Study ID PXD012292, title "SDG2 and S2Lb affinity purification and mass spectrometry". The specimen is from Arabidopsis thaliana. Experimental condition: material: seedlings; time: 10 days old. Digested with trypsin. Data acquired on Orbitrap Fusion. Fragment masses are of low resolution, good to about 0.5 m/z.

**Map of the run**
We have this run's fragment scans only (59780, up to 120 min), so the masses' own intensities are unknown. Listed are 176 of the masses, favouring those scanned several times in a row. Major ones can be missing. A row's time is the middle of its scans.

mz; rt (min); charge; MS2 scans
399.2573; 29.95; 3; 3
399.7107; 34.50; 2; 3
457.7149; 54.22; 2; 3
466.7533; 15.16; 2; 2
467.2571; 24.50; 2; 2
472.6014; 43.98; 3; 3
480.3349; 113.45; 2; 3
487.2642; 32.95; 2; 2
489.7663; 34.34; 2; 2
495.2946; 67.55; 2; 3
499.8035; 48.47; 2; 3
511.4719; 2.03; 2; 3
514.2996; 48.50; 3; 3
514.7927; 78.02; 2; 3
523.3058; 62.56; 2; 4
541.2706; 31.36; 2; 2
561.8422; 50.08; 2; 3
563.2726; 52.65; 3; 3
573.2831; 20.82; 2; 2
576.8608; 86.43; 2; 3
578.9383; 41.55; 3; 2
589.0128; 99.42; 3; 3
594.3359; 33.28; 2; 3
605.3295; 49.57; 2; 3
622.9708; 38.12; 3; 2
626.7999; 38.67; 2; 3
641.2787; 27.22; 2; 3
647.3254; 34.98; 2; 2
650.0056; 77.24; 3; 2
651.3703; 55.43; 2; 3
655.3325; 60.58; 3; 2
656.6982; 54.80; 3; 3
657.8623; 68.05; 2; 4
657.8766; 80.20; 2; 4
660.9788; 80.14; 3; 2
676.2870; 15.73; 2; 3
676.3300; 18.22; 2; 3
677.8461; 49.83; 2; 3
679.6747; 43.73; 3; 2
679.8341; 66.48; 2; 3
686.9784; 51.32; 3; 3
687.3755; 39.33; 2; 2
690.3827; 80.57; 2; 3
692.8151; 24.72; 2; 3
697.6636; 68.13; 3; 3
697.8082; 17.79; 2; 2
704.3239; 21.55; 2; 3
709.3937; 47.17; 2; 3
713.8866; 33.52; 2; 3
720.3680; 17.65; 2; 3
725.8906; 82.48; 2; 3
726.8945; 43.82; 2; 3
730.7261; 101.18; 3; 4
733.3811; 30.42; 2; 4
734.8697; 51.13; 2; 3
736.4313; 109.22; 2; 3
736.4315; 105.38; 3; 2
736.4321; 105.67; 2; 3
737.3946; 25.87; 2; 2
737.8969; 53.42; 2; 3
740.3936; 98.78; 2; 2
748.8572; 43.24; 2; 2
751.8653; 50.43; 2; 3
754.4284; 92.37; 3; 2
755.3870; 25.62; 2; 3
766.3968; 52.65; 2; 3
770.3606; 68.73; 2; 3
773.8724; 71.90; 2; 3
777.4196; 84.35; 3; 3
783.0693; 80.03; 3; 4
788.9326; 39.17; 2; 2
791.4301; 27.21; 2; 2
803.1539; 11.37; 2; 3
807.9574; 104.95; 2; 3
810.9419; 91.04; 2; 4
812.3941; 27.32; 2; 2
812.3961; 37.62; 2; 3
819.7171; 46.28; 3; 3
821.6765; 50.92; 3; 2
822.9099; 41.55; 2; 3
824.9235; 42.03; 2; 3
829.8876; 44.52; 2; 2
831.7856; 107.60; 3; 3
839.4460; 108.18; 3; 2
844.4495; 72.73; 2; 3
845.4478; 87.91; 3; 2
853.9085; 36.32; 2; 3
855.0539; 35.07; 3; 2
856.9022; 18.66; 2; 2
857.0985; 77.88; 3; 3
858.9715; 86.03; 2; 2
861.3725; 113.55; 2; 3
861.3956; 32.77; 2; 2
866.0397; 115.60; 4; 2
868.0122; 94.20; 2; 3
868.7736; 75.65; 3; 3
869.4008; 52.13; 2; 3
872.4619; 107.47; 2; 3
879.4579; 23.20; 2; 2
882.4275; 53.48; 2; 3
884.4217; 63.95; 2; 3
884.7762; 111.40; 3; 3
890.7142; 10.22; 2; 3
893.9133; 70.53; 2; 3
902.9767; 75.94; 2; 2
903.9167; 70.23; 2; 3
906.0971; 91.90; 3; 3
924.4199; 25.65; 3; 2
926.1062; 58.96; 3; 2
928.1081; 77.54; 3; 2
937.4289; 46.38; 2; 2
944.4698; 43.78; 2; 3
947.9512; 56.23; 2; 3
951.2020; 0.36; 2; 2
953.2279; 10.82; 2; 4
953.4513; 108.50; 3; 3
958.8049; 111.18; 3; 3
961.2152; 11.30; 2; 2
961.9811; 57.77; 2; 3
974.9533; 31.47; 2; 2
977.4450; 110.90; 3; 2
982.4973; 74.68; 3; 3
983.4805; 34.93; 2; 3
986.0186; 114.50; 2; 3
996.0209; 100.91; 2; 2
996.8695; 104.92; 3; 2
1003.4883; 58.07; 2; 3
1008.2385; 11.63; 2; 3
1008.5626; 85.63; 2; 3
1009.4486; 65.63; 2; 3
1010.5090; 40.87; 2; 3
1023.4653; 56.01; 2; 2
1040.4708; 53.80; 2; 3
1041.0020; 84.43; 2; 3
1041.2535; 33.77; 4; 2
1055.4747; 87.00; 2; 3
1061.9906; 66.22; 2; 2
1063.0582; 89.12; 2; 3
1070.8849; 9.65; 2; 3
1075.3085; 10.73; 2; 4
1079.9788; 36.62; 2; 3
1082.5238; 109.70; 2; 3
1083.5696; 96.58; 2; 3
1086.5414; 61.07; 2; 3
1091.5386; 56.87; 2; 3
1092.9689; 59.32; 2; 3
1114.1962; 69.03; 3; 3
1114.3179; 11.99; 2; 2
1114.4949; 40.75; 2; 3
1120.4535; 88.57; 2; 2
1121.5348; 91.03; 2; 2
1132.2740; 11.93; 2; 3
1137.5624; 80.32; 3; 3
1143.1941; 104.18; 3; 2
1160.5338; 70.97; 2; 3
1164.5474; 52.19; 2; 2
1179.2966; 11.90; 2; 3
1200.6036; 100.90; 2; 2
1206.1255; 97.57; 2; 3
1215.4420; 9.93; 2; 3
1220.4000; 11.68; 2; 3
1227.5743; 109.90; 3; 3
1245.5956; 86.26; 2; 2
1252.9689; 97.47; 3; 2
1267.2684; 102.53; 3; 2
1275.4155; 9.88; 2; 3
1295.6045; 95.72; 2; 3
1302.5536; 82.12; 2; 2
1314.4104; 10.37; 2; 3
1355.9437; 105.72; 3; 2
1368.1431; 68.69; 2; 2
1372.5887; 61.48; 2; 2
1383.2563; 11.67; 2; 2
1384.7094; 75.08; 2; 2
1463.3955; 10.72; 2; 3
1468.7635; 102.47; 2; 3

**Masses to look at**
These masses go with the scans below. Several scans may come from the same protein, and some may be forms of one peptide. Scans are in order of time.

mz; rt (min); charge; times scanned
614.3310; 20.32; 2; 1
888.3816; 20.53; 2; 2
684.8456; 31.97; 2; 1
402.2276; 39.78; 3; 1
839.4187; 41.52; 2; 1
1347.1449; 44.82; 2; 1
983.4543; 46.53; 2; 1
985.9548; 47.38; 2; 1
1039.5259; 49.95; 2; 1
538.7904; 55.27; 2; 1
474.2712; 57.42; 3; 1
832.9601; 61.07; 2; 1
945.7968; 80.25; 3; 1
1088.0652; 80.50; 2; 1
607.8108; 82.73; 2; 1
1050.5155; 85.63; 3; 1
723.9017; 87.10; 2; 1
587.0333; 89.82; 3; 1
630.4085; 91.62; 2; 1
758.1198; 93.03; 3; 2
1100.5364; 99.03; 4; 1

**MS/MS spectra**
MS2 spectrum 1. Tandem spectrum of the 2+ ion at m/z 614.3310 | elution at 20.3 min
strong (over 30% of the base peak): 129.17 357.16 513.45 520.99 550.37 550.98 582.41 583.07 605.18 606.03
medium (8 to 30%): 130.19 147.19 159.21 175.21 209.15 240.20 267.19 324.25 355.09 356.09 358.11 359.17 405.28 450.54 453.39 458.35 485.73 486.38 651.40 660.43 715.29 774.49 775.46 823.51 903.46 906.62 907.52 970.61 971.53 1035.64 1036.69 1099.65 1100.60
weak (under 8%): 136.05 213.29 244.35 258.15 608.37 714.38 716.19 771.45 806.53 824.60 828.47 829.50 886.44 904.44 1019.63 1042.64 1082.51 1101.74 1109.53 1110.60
Peptide: KEM(+15.99)YFPIRK
How sure: almost certain, 99%
Close rivals: nothing close
From: Large ribosomal subunit protein uL29z (RPL35A, Q9SF53) (or a close relative)
Explained peaks: {"147.19": "y1+", "513.45": "y4+", "660.43": "y5+", "823.51": "y6+", "970.61": "y7+", "1099.65": "y8+", "550.37": "y8++", "258.15": "b2+", "405.28": "b3+", "715.29": "b5+", "129.17": "y1-H2O+", "806.53": "y6-NH3+", "1082.51": "y8-NH3+", "240.20": "b2-H2O+", "605.18": "precursor-H2O++", "136.05": "immonium Y", "716.19": "b5+ isotope", "824.60": "y6+ isotope", "971.53": "y7+ isotope"}

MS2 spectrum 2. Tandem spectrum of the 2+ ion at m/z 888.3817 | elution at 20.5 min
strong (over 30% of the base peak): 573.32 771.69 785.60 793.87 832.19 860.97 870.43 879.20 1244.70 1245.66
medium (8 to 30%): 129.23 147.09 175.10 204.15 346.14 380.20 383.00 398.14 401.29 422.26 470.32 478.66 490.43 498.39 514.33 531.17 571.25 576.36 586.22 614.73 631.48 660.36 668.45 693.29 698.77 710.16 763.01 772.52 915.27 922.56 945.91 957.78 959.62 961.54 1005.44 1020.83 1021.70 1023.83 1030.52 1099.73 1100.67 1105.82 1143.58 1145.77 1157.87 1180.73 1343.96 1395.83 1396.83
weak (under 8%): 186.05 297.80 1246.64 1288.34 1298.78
Peptide: SSGNSVTLDSGSQM(+15.99)SM(+15.99)R
How sure: almost certain, 99%
Close rivals: nothing close
From: BEACH domain-containing protein C2 (BCHC2, F4IG73)
Explained peaks: {"771.69": "y6+", "915.27": "y8+", "1030.52": "y9+", "1143.58": "y10+", "1244.70": "y11+", "346.14": "b4+", "1005.44": "b11+", "514.33": "b6-H2O+", "147.09": "a2+", "204.15": "a3+", "175.10": "b2+ or y1+", "879.20": "precursor-H2O++", "772.52": "y6+ isotope", "1245.66": "y11+ isotope"}

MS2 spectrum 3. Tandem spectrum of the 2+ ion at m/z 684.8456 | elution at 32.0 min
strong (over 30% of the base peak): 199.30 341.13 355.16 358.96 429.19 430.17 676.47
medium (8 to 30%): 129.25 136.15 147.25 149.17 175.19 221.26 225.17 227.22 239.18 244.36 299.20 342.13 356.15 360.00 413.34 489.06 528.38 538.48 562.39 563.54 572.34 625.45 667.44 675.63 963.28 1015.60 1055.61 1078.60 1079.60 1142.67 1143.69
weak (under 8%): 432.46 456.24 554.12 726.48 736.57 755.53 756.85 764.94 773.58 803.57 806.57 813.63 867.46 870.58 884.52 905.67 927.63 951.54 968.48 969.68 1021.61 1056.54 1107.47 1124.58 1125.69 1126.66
Peptide: LLSSTNQPSFM(+15.99)K
How sure: almost certain, 99%
Close rivals: nothing close
From: ATP-dependent 6-phosphofructokinase 1 (PFK1, Q9M0F9)
Explained peaks: {"147.25": "y1+", "528.38": "y4+", "625.45": "y5+", "867.46": "y7+", "968.48": "y8+", "1055.61": "y9+", "1142.67": "y10+", "227.22": "b2+", "129.25": "y1-H2O+", "736.57": "y6-NH3+", "951.54": "y8-NH3+", "1124.58": "y10-H2O+", "1125.69": "y10-NH3+", "726.48": "b7-H2O+", "199.30": "a2+", "813.63": "a8+", "1056.54": "y9+ isotope", "1143.69": "y10+ isotope"}

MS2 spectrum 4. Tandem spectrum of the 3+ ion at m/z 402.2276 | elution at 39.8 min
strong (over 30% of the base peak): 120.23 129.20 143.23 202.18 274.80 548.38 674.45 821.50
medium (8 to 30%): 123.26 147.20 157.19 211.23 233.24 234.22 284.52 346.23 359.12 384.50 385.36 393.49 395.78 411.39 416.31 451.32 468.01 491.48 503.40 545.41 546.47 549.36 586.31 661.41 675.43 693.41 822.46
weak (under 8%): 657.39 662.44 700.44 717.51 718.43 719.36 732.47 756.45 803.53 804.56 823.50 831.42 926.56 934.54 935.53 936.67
Peptide: GAAAIFEEIRK
How sure: almost certain, 99%
Close rivals: nothing close
From: ATP-dependent 6-phosphofructokinase 1 (PFK1, Q9M0F9)
Explained peaks: {"147.20": "y1+", "416.31": "y3+", "545.41": "y4+", "674.45": "y5+", "821.50": "y6+", "411.39": "y6++", "274.80": "y6+++", "934.54": "y7+", "468.01": "y7++", "503.40": "y8++", "657.39": "y5-NH3+", "803.53": "y6-H2O+", "129.20": "b2+ or y1-H2O+", "120.23": "immonium F", "675.43": "y5+ isotope", "822.46": "y6+ isotope", "935.53": "y7+ isotope"}

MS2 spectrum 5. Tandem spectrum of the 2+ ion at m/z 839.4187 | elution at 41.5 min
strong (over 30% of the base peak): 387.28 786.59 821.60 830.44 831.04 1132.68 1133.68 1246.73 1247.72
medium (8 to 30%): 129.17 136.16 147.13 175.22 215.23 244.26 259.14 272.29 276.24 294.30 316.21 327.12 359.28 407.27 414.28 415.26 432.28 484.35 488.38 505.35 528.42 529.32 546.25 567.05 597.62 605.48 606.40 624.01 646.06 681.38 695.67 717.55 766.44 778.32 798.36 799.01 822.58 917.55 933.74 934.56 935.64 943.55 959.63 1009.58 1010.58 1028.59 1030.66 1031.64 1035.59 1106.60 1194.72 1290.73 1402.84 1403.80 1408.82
Peptide: QM(+15.99)GVNPTSQNPTLFK
How sure: almost certain, 99%
Close rivals: nothing close
From: AP-4 complex subunit epsilon (At1g31730, Q8L7A9)
Explained peaks: {"147.13": "y1+", "294.30": "y2+", "407.27": "y3+", "605.48": "y5+", "934.56": "y8+", "1035.59": "y9+", "1132.68": "y10+", "567.05": "y10++", "1246.73": "y11+", "624.01": "y11++", "1402.84": "y13+", "432.28": "b4+", "546.25": "b5+", "959.63": "b9+", "129.17": "y1-H2O+", "917.55": "y8-NH3+", "259.14": "b2-NH3+", "316.21": "b3-NH3+", "414.28": "b4-H2O+", "415.26": "b4-NH3+", "276.24": "b2+ or y2-H2O+", "830.44": "precursor-H2O++", "606.40": "y5+ isotope", "935.64": "y8+ isotope", "1133.68": "y10+ isotope", "1247.72": "y11+ isotope", "1403.80": "y13+ isotope"}

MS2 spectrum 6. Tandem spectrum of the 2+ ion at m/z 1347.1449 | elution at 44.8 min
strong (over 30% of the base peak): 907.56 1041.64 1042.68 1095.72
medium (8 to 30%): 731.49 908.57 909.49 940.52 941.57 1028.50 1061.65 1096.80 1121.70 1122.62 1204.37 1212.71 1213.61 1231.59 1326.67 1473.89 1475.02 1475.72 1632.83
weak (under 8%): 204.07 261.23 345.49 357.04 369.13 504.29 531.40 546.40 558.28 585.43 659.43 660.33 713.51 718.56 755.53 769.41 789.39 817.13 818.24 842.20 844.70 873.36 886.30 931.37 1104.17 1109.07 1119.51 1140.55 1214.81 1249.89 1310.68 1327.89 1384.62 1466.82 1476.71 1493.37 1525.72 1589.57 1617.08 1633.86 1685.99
Peptide: TSVSEPSTGSGAPSSTSNTNLANTLANK
How sure: highly likely, 90%
Close rivals: nothing close
From: BEACH domain-containing protein C2 (BCHC2, F4IG73)
Explained peaks: {"261.23": "y2+", "546.40": "y5+", "731.49": "y7+", "844.70": "y8+", "1632.83": "y16+", "817.13": "y16++", "1095.72": "y23++", "504.29": "b5+", "789.39": "b8+", "1061.65": "b12+", "713.51": "y7-H2O+", "940.52": "y9-H2O+", "1041.64": "y10-H2O+", "1685.99": "y17-H2O+", "1140.55": "b13-H2O+", "941.57": "y9-H2O+ isotope", "1042.68": "y10-H2O+ isotope", "1633.86": "y16+ isotope"}

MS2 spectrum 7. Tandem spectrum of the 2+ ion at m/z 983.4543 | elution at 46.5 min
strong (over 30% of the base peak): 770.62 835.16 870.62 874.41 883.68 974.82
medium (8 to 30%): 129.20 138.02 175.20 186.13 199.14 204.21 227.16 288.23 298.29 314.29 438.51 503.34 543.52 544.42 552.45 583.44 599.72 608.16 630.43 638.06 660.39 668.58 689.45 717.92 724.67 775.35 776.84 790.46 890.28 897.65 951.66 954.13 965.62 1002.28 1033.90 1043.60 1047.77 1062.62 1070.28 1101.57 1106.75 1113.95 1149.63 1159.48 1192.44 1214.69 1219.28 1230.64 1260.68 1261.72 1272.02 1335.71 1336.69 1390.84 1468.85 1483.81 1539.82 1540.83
Peptide: LIAEGFGEDDDDADSKLR
How sure: almost certain, 99%
Close rivals: nothing close
From: AP-4 complex subunit epsilon (At1g31730, Q8L7A9)
Explained peaks: {"175.20": "y1+", "288.23": "y2+", "503.34": "y4+", "689.45": "y6+", "1149.63": "y10+", "1335.71": "y12+", "668.58": "y12++", "1539.82": "y14+", "770.62": "y14++", "835.16": "y15++", "870.62": "y16++", "227.16": "b2+", "298.29": "b3+", "199.14": "a2+", "660.39": "a7+", "974.82": "precursor-H2O++", "1336.69": "y12+ isotope", "1540.83": "y14+ isotope"}

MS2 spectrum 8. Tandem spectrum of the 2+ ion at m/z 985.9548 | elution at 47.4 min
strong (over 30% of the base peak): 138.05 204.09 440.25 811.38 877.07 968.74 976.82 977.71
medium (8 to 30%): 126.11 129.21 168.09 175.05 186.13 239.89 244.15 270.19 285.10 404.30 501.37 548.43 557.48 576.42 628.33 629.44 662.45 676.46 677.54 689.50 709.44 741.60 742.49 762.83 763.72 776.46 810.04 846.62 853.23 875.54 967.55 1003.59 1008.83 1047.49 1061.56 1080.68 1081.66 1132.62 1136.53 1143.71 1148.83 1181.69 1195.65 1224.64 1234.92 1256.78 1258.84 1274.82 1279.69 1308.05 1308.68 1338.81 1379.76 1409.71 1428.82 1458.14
Peptide: AFKDDDFEQVSLGDQEK
How sure: almost certain, 99%
Close rivals: nothing close
From: BEACH domain-containing protein C2 (BCHC2, F4IG73)
Explained peaks: {"404.30": "y3+", "576.42": "y5+", "689.50": "y6+", "776.46": "y7+", "875.54": "y8+", "1003.59": "y9+", "1132.62": "y10+", "1279.69": "y11+", "877.07": "y15++", "968.74": "b8+", "1195.65": "b10+", "129.21": "y1-H2O+", "501.37": "y4-H2O+", "811.38": "a7+", "976.82": "precursor-H2O++"}

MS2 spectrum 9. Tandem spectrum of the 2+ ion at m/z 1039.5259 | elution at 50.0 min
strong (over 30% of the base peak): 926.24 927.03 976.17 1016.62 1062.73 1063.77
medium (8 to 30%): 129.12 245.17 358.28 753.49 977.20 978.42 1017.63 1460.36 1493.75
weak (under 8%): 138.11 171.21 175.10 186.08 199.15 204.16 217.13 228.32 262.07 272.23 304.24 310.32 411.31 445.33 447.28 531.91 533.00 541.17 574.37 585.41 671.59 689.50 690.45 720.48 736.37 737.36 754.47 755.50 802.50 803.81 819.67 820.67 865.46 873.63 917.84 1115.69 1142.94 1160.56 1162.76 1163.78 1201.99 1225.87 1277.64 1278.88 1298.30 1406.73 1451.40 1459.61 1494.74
Peptide: KVPFISEDIALEC(+57.02)EGKDK
How sure: almost certain, 99%
Close rivals: nothing close
From: Photosystem I reaction center subunit N, chloroplastic (PSAN, P49107)
Explained peaks: {"262.07": "y2+", "447.28": "y4+", "736.37": "y6+", "865.46": "y7+", "978.42": "y8+", "1162.76": "y10+", "1277.64": "y11+", "1406.73": "y12+", "1493.75": "y13+", "926.24": "y16++", "228.32": "b2+", "585.41": "b5+", "129.12": "y1-H2O+", "245.17": "y2-NH3+", "737.36": "y6+ isotope", "1163.78": "y10+ isotope", "1494.74": "y13+ isotope"}

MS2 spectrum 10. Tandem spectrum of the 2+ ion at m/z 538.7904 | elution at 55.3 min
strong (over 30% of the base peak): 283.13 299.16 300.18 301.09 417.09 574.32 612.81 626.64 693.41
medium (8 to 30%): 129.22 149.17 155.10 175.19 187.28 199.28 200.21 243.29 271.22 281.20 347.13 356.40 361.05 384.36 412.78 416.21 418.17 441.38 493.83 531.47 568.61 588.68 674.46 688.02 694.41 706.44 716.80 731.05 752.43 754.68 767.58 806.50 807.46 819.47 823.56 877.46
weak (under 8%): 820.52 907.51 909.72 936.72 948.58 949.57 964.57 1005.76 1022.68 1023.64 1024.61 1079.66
Peptide: GAAAIFEEIR
How sure: almost certain, 99%
Close rivals: nothing close
From: ATP-dependent 6-phosphofructokinase 1 (PFK1, Q9M0F9)
Explained peaks: {"175.19": "y1+", "693.41": "y5+", "806.50": "y6+", "877.46": "y7+", "948.58": "y8+", "129.22": "b2+", "200.21": "b3+", "271.22": "b4+", "384.36": "b5+", "531.47": "b6+", "243.29": "a4+", "694.41": "y5+ isotope", "807.46": "y6+ isotope", "949.57": "y8+ isotope"}

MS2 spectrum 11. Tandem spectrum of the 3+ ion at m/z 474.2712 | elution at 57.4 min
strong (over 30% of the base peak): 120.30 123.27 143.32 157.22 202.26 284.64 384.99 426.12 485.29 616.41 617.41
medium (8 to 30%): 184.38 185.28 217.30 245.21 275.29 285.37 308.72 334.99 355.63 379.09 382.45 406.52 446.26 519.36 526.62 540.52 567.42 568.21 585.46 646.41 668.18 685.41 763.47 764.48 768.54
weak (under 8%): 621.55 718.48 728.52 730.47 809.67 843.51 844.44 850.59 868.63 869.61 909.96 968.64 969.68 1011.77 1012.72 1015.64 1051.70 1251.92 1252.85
Peptide: VGLVNSSVGFGQKK isolated at M+1
How sure: less likely, 35%
Close rivals: nothing close
From: Photosystem I reaction center subunit N, chloroplastic (PSAN, P49107), if the peptide is right
Explained peaks: {"275.29": "y2+", "202.26": "y3++", "763.47": "y7+", "382.45": "y7++", "850.59": "y8+", "426.12": "y8++", "284.64": "y8+++", "1051.70": "y10+", "526.62": "y10++", "157.22": "b2+", "185.28": "b4++", "379.09": "b8++", "646.41": "y6-H2O+", "120.30": "immonium F", "764.48": "y7+ isotope"}

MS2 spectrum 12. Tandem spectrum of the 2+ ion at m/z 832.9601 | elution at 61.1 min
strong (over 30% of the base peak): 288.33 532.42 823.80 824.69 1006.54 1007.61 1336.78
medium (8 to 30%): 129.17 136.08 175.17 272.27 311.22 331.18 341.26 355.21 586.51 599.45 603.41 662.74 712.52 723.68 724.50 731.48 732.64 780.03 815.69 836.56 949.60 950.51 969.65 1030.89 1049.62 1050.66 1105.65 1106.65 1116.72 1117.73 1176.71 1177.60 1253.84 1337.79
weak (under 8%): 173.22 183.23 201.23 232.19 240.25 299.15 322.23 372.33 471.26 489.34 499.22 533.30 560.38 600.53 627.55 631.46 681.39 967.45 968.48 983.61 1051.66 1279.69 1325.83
Peptide: QLVAHFQEIPVDLR
How sure: almost certain, 99%
Close rivals: nothing close
From: Eukaryotic translation initiation factor 3 subunit F (TIF3F1, O04202)
Explained peaks: {"175.17": "y1+", "288.33": "y2+", "599.45": "y5+", "712.52": "y6+", "969.65": "y8+", "1116.72": "y9+", "1253.84": "y10+", "627.55": "y10++", "341.26": "b3+", "532.42": "b5-NH3+", "1049.62": "b9-NH3+", "823.80": "precursor-H2O++", "533.30": "b5-NH3+ isotope", "600.53": "y5+ isotope", "1117.73": "y9+ isotope"}

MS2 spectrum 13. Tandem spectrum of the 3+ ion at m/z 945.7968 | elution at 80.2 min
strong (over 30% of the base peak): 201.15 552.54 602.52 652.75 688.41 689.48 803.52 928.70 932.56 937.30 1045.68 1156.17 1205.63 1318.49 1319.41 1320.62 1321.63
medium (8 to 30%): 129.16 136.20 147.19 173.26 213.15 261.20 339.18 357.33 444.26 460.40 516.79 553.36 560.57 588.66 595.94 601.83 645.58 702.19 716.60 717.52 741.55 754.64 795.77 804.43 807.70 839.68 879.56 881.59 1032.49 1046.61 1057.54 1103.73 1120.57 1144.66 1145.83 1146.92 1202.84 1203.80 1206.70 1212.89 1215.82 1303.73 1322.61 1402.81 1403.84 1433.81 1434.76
Peptide: ISPDIAEQHQLAVIDC(+57.02)LEDPDDTLK
How sure: highly likely, 90%
Close rivals: nothing close
From: AP-4 complex subunit epsilon (At1g31730, Q8L7A9)
Explained peaks: {"147.19": "y1+", "688.41": "y6+", "803.52": "y7+", "932.56": "y8+", "1045.68": "y9+", "1205.63": "y10+", "1320.62": "y11+", "1433.81": "y12+", "717.52": "y12++", "1318.49": "y23++", "879.56": "y23+++", "201.15": "b2+", "560.57": "b10++", "1303.73": "b12+", "652.75": "b12++", "1402.81": "b13+", "702.19": "b13++", "129.16": "y1-H2O+", "173.26": "a2+", "689.48": "y6+ isotope", "804.43": "y7+ isotope", "1046.61": "y9+ isotope", "1206.70": "y10+ isotope", "1321.63": "y11+ isotope", "1403.84": "b13+ isotope", "1434.76": "y12+ isotope"}

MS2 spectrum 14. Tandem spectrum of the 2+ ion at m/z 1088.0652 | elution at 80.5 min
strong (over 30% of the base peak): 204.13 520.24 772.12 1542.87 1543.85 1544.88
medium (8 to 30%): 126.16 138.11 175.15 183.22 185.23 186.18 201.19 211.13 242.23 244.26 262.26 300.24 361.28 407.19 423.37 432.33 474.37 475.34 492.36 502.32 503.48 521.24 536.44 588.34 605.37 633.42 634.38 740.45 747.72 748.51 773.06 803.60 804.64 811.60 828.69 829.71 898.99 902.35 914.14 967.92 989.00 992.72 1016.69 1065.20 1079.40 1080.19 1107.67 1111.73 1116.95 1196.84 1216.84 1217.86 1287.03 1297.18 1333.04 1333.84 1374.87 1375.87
Peptide: IAGYDIPAGTTVNVNAWAVSR
How sure: almost certain, 99%
Close rivals: nothing close
From: Cytochrome P450 83A1 (CYP83A1, P48421)
Explained peaks: {"175.15": "y1+", "262.26": "y2+", "361.28": "y3+", "432.33": "y4+", "803.60": "y7+", "902.35": "y8+", "1016.69": "y9+", "1216.84": "y11+", "1374.87": "y13+", "1542.87": "y15+", "772.12": "y15++", "828.69": "y16++", "967.92": "y18++", "185.23": "b2+", "242.23": "b3+", "520.24": "b5+", "633.42": "b6+", "244.26": "y2-H2O+", "502.32": "b5-H2O+", "492.36": "a5+", "605.37": "a6+", "1079.40": "precursor-H2O++", "521.24": "b5+ isotope", "634.38": "b6+ isotope", "1217.86": "y11+ isotope", "1375.87": "y13+ isotope", "1543.85": "y15+ isotope"}

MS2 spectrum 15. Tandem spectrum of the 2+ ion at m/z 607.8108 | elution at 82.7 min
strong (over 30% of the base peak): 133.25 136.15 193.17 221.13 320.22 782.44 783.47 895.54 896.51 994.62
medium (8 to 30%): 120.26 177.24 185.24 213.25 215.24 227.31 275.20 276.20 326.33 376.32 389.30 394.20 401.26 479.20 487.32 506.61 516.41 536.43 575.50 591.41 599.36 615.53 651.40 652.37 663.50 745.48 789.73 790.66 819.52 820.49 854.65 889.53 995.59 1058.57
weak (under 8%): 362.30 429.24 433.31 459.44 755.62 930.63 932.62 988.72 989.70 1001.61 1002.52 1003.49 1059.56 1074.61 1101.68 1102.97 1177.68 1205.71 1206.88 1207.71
Peptide: GYVIMDFLEK
How sure: almost certain, 99%
Close rivals: nothing close
From: Protein CHLORORESPIRATORY REDUCTION 41, chloroplastic (CRR41, Q9C685)
Explained peaks: {"276.20": "y2+", "389.30": "y3+", "536.43": "y4+", "651.40": "y5+", "326.33": "y5++", "782.44": "y6+", "895.54": "y7+", "994.62": "y8+", "221.13": "b2+", "320.22": "b3+", "433.31": "b4+", "193.17": "a2+", "120.26": "immonium F", "136.15": "immonium Y", "652.37": "y5+ isotope", "783.47": "y6+ isotope", "896.51": "y7+ isotope", "995.59": "y8+ isotope"}

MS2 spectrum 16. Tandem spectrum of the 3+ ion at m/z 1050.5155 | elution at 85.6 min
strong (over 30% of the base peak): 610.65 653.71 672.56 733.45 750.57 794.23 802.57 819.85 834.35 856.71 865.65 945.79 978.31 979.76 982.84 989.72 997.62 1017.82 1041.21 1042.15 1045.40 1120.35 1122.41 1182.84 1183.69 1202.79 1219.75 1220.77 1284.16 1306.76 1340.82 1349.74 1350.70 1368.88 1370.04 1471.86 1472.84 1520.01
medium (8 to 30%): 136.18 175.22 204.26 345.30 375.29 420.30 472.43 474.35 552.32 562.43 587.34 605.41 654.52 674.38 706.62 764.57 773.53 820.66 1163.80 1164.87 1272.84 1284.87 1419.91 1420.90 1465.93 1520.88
Peptide: TLETAFGHC(+57.02)APVTC(+57.02)LALSPDNNFLVTGSR isolated at M+1
How sure: more likely than not, 70%
Close rivals: nothing close
From: BEACH domain-containing protein C2 (BCHC2, F4IG73), if the peptide is right
Explained peaks: {"175.22": "y1+", "420.30": "y4+", "1122.41": "y10+", "1219.75": "y11+", "610.65": "y11++", "1306.76": "y12+", "1419.91": "y13+", "802.57": "y15++", "982.84": "y18++", "1284.87": "b12+", "773.53": "b14++", "865.65": "b16++", "764.57": "b14-H2O++", "856.71": "b16-H2O++", "1220.77": "y11+ isotope", "1420.90": "y13+ isotope"}

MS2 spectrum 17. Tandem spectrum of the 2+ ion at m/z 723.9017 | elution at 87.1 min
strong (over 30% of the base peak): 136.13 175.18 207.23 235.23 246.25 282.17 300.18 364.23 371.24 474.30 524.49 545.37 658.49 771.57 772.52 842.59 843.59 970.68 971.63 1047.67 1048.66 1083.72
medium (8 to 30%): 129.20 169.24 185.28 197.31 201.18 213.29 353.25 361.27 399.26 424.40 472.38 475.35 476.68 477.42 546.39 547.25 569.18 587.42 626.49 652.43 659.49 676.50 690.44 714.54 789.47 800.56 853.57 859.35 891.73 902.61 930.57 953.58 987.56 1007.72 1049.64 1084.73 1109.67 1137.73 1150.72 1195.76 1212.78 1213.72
Peptide: AYELQALLALDAR
How sure: almost certain, 99%
Close rivals: nothing close
From: AP-4 complex subunit epsilon (At1g31730, Q8L7A9)
Explained peaks: {"175.18": "y1+", "246.25": "y2+", "361.27": "y3+", "474.30": "y4+", "545.37": "y5+", "658.49": "y6+", "771.57": "y7+", "842.59": "y8+", "970.68": "y9+", "1083.72": "y10+", "1212.78": "y11+", "235.23": "b2+", "364.23": "b3+", "477.42": "b4+", "676.50": "b6+", "789.47": "b7+", "902.61": "b8+", "953.58": "y9-NH3+", "1195.76": "y11-NH3+", "587.42": "b5-H2O+", "207.23": "a2+", "136.13": "immonium Y", "475.35": "y4+ isotope", "546.39": "y5+ isotope", "659.49": "y6+ isotope", "772.52": "y7+ isotope", "843.59": "y8+ isotope", "971.63": "y9+ isotope", "1084.73": "y10+ isotope", "1213.72": "y11+ isotope"}

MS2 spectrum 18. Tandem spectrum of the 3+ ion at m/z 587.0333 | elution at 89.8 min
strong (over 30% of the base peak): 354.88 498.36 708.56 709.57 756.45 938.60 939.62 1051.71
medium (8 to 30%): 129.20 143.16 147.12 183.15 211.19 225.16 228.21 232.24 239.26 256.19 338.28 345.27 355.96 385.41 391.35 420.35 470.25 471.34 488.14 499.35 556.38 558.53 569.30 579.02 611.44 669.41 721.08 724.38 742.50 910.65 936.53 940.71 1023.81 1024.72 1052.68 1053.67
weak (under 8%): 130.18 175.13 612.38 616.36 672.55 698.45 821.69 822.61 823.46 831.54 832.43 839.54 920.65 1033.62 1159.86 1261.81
Peptide: ETLRIEPVIPLLIPR
How sure: almost certain, 99%
Close rivals: nothing close
From: Cytochrome P450 83A1 (CYP83A1, P48421)
Explained peaks: {"175.13": "y1+", "385.41": "y3+", "498.36": "y4+", "611.44": "y5+", "708.56": "y6+", "354.88": "y6++", "821.69": "y7+", "742.50": "b6+", "839.54": "b7+", "420.35": "b7++", "938.60": "b8+", "470.25": "b8++", "1051.71": "b9+", "1261.81": "b11+", "724.38": "b6-H2O+", "1033.62": "b9-H2O+", "499.35": "y4+ isotope", "612.38": "y5+ isotope", "709.57": "y6+ isotope", "939.62": "b8+ isotope", "1052.68": "b9+ isotope"}

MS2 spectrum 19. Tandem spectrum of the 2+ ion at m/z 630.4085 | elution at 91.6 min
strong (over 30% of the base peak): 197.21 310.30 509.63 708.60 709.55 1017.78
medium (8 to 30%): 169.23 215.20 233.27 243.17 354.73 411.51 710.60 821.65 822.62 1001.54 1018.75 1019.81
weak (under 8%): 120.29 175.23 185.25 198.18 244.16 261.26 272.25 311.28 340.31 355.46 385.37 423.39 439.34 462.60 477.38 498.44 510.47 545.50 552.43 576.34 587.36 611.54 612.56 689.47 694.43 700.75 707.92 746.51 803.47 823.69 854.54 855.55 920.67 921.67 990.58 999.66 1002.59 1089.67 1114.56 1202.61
Compared with scan 18, the neutral mass is about 499.28 Da lighter. Shared peaks include that scan's y1+, y3+, y4+, y5+, y6+, y6++ and y7+. Moved by the same mass: scan 18's b6+ to 243.17 (b2+ here), b7+ to 340.31 (b3+ here), b8+ to 439.34 (b4+ here), b9+ to 552.43 (b5+ here).
Peptide: IEPVIPLLIPR
How sure: almost certain, 99%
Close rivals: nothing close
From: Cytochrome P450 83A1 (CYP83A1, P48421)
Explained peaks: {"175.23": "y1+", "272.25": "y2+", "385.37": "y3+", "498.44": "y4+", "611.54": "y5+", "708.60": "y6+", "354.73": "y6++", "821.65": "y7+", "411.51": "y7++", "920.67": "y8+", "1017.78": "y9+", "509.63": "y9++", "243.17": "b2+", "340.31": "b3+", "439.34": "b4+", "552.43": "b5+", "215.20": "a2+", "709.55": "y6+ isotope", "822.62": "y7+ isotope", "921.67": "y8+ isotope", "1018.75": "y9+ isotope"}

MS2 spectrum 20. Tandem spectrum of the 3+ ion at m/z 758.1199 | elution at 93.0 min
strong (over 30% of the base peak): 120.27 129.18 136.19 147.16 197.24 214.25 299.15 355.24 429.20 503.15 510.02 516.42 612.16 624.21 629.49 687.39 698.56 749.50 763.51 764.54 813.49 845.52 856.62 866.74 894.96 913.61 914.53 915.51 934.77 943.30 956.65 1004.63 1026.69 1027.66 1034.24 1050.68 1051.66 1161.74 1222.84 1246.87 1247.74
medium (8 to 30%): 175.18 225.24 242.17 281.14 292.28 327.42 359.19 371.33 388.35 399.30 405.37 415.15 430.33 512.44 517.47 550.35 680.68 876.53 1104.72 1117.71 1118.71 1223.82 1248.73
Peptide: YKLPPGPSPLPVIGNLLQLQK
How sure: almost certain, 99%
Close rivals: nothing close
From: Cytochrome P450 83A1 (CYP83A1, P48421)
Explained peaks: {"147.16": "y1+", "388.35": "y3+", "516.42": "y4+", "629.49": "y5+", "856.62": "y7+", "913.61": "y8+", "1026.69": "y9+", "1222.84": "y11+", "612.16": "y11++", "934.77": "y18++", "292.28": "b2+", "405.37": "b3+", "1050.68": "b10+", "1246.87": "b12+", "624.21": "b12++", "680.68": "b13++", "943.30": "b18++", "129.18": "y1-H2O+", "371.33": "y3-NH3+", "136.19": "immonium Y", "1051.66": "b10+ isotope", "1223.82": "y11+ isotope"}

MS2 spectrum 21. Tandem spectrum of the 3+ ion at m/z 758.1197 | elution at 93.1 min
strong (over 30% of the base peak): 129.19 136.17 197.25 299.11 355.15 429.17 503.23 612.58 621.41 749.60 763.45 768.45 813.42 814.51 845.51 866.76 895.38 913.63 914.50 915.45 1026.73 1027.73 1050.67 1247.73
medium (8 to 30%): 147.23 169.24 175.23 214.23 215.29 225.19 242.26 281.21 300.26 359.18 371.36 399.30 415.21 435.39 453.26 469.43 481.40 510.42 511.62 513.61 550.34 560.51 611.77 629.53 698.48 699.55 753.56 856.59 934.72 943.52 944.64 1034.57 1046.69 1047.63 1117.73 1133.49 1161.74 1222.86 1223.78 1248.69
The same precursor as scan 20 and at about the same time. Shared peaks include scan 20's b18++, y1+, y5+, y7+, y8+, y9+, y11+ and y11++.
Peptide: YKLPPGPSPLPVIGNLLQLQK
How sure: almost certain, 99%
Close rivals: nothing close
From: Cytochrome P450 83A1 (CYP83A1, P48421)
Explained peaks: {"147.23": "y1+", "629.53": "y5+", "856.59": "y7+", "913.63": "y8+", "1026.73": "y9+", "1222.86": "y11+", "611.77": "y11++", "753.56": "b7+", "469.43": "b9++", "1050.67": "b10+", "943.52": "b18++", "129.19": "y1-H2O+", "371.36": "y3-NH3+", "136.17": "immonium Y", "1223.78": "y11+ isotope"}

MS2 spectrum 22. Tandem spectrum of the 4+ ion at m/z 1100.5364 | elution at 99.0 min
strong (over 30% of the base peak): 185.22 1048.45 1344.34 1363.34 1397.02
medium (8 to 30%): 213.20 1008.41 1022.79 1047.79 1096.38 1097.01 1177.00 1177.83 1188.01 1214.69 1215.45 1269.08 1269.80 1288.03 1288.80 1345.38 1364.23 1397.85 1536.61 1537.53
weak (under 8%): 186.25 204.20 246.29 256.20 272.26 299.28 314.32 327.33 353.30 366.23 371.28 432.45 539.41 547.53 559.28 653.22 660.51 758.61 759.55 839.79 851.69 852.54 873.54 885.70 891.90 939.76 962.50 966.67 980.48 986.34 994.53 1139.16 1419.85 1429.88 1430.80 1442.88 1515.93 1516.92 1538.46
Peptide: IVTGPAGYILEDVPHFSDDFPDHPTYPNPLQDNAAYSVVK
How sure: highly likely, 90%
Close rivals: nothing close
From: ATP-dependent 6-phosphofructokinase 1 (PFK1, Q9M0F9)
Explained peaks: {"246.29": "y2+", "432.45": "y4+", "966.67": "y9+", "1515.93": "y14+", "758.61": "y14++", "1536.61": "y27++", "1177.00": "y31+++", "1214.69": "y32+++", "1288.03": "y34+++", "213.20": "b2+", "314.32": "b3+", "371.28": "b4+", "539.41": "b6+", "759.55": "b8+", "1442.88": "b26++", "327.33": "y3-H2O+", "353.30": "b4-H2O+", "185.22": "a2+", "1269.08": "b35+++ or y33+++", "1516.92": "y14+ isotope"}

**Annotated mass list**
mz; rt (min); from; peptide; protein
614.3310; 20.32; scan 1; KEM(+15.99)YFPIRK; RPL35A (or a close relative)
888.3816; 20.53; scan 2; SSGNSVTLDSGSQM(+15.99)SM(+15.99)R; BCHC2
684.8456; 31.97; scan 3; LLSSTNQPSFM(+15.99)K; PFK1
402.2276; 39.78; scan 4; GAAAIFEEIRK; PFK1
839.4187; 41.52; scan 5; QM(+15.99)GVNPTSQNPTLFK; At1g31730
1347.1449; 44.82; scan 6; TSVSEPSTGSGAPSSTSNTNLANTLANK; BCHC2
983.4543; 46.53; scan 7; LIAEGFGEDDDDADSKLR; At1g31730
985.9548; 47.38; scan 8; AFKDDDFEQVSLGDQEK; BCHC2
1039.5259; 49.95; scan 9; KVPFISEDIALEC(+57.02)EGKDK; PSAN
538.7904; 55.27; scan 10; GAAAIFEEIR; PFK1
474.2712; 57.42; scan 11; VGLVNSSVGFGQKK isolated at M+1 (only a guess); PSAN, if the peptide is right
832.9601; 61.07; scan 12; QLVAHFQEIPVDLR; TIF3F1
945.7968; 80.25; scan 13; ISPDIAEQHQLAVIDC(+57.02)LEDPDDTLK; At1g31730
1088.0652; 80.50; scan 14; IAGYDIPAGTTVNVNAWAVSR; CYP83A1
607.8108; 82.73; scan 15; GYVIMDFLEK; CRR41
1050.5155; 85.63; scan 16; TLETAFGHC(+57.02)APVTC(+57.02)LALSPDNNFLVTGSR isolated at M+1 (uncertain); BCHC2, if the peptide is right
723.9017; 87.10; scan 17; AYELQALLALDAR; At1g31730
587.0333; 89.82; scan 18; ETLRIEPVIPLLIPR; CYP83A1
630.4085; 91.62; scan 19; IEPVIPLLIPR; CYP83A1
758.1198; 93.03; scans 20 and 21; YKLPPGPSPLPVIGNLLQLQK; CYP83A1
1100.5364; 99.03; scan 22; IVTGPAGYILEDVPHFSDDFPDHPTYPNPLQDNAAYSVVK; PFK1

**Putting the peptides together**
- Scans 2, 6 and 8: 3 peptides of BEACH domain-containing protein C2 (BCHC2, F4IG73). These scans cover residues 38-54, 1668-1684 and 2760-2787 of its 3001 residues. Scan 16 may belong here too.
- Scans 3, 4, 10 and 22: 4 peptides of ATP-dependent 6-phosphofructokinase 1 (PFK1, Q9M0F9). These scans cover residues 12-51, 196-206 and 443-454 of its 473 residues.
- Scans 5, 7, 13 and 17: 4 peptides of AP-4 complex subunit epsilon (At1g31730, Q8L7A9). These scans cover residues 355-379, 462-479, 586-598 and 920-934 of its 938 residues.
- Scans 14, 18, 19, 20 and 21: 4 peptides of Cytochrome P450 83A1 (CYP83A1, P48421). These scans cover residues 28-48, 359-373 and 381-401 of its 502 residues.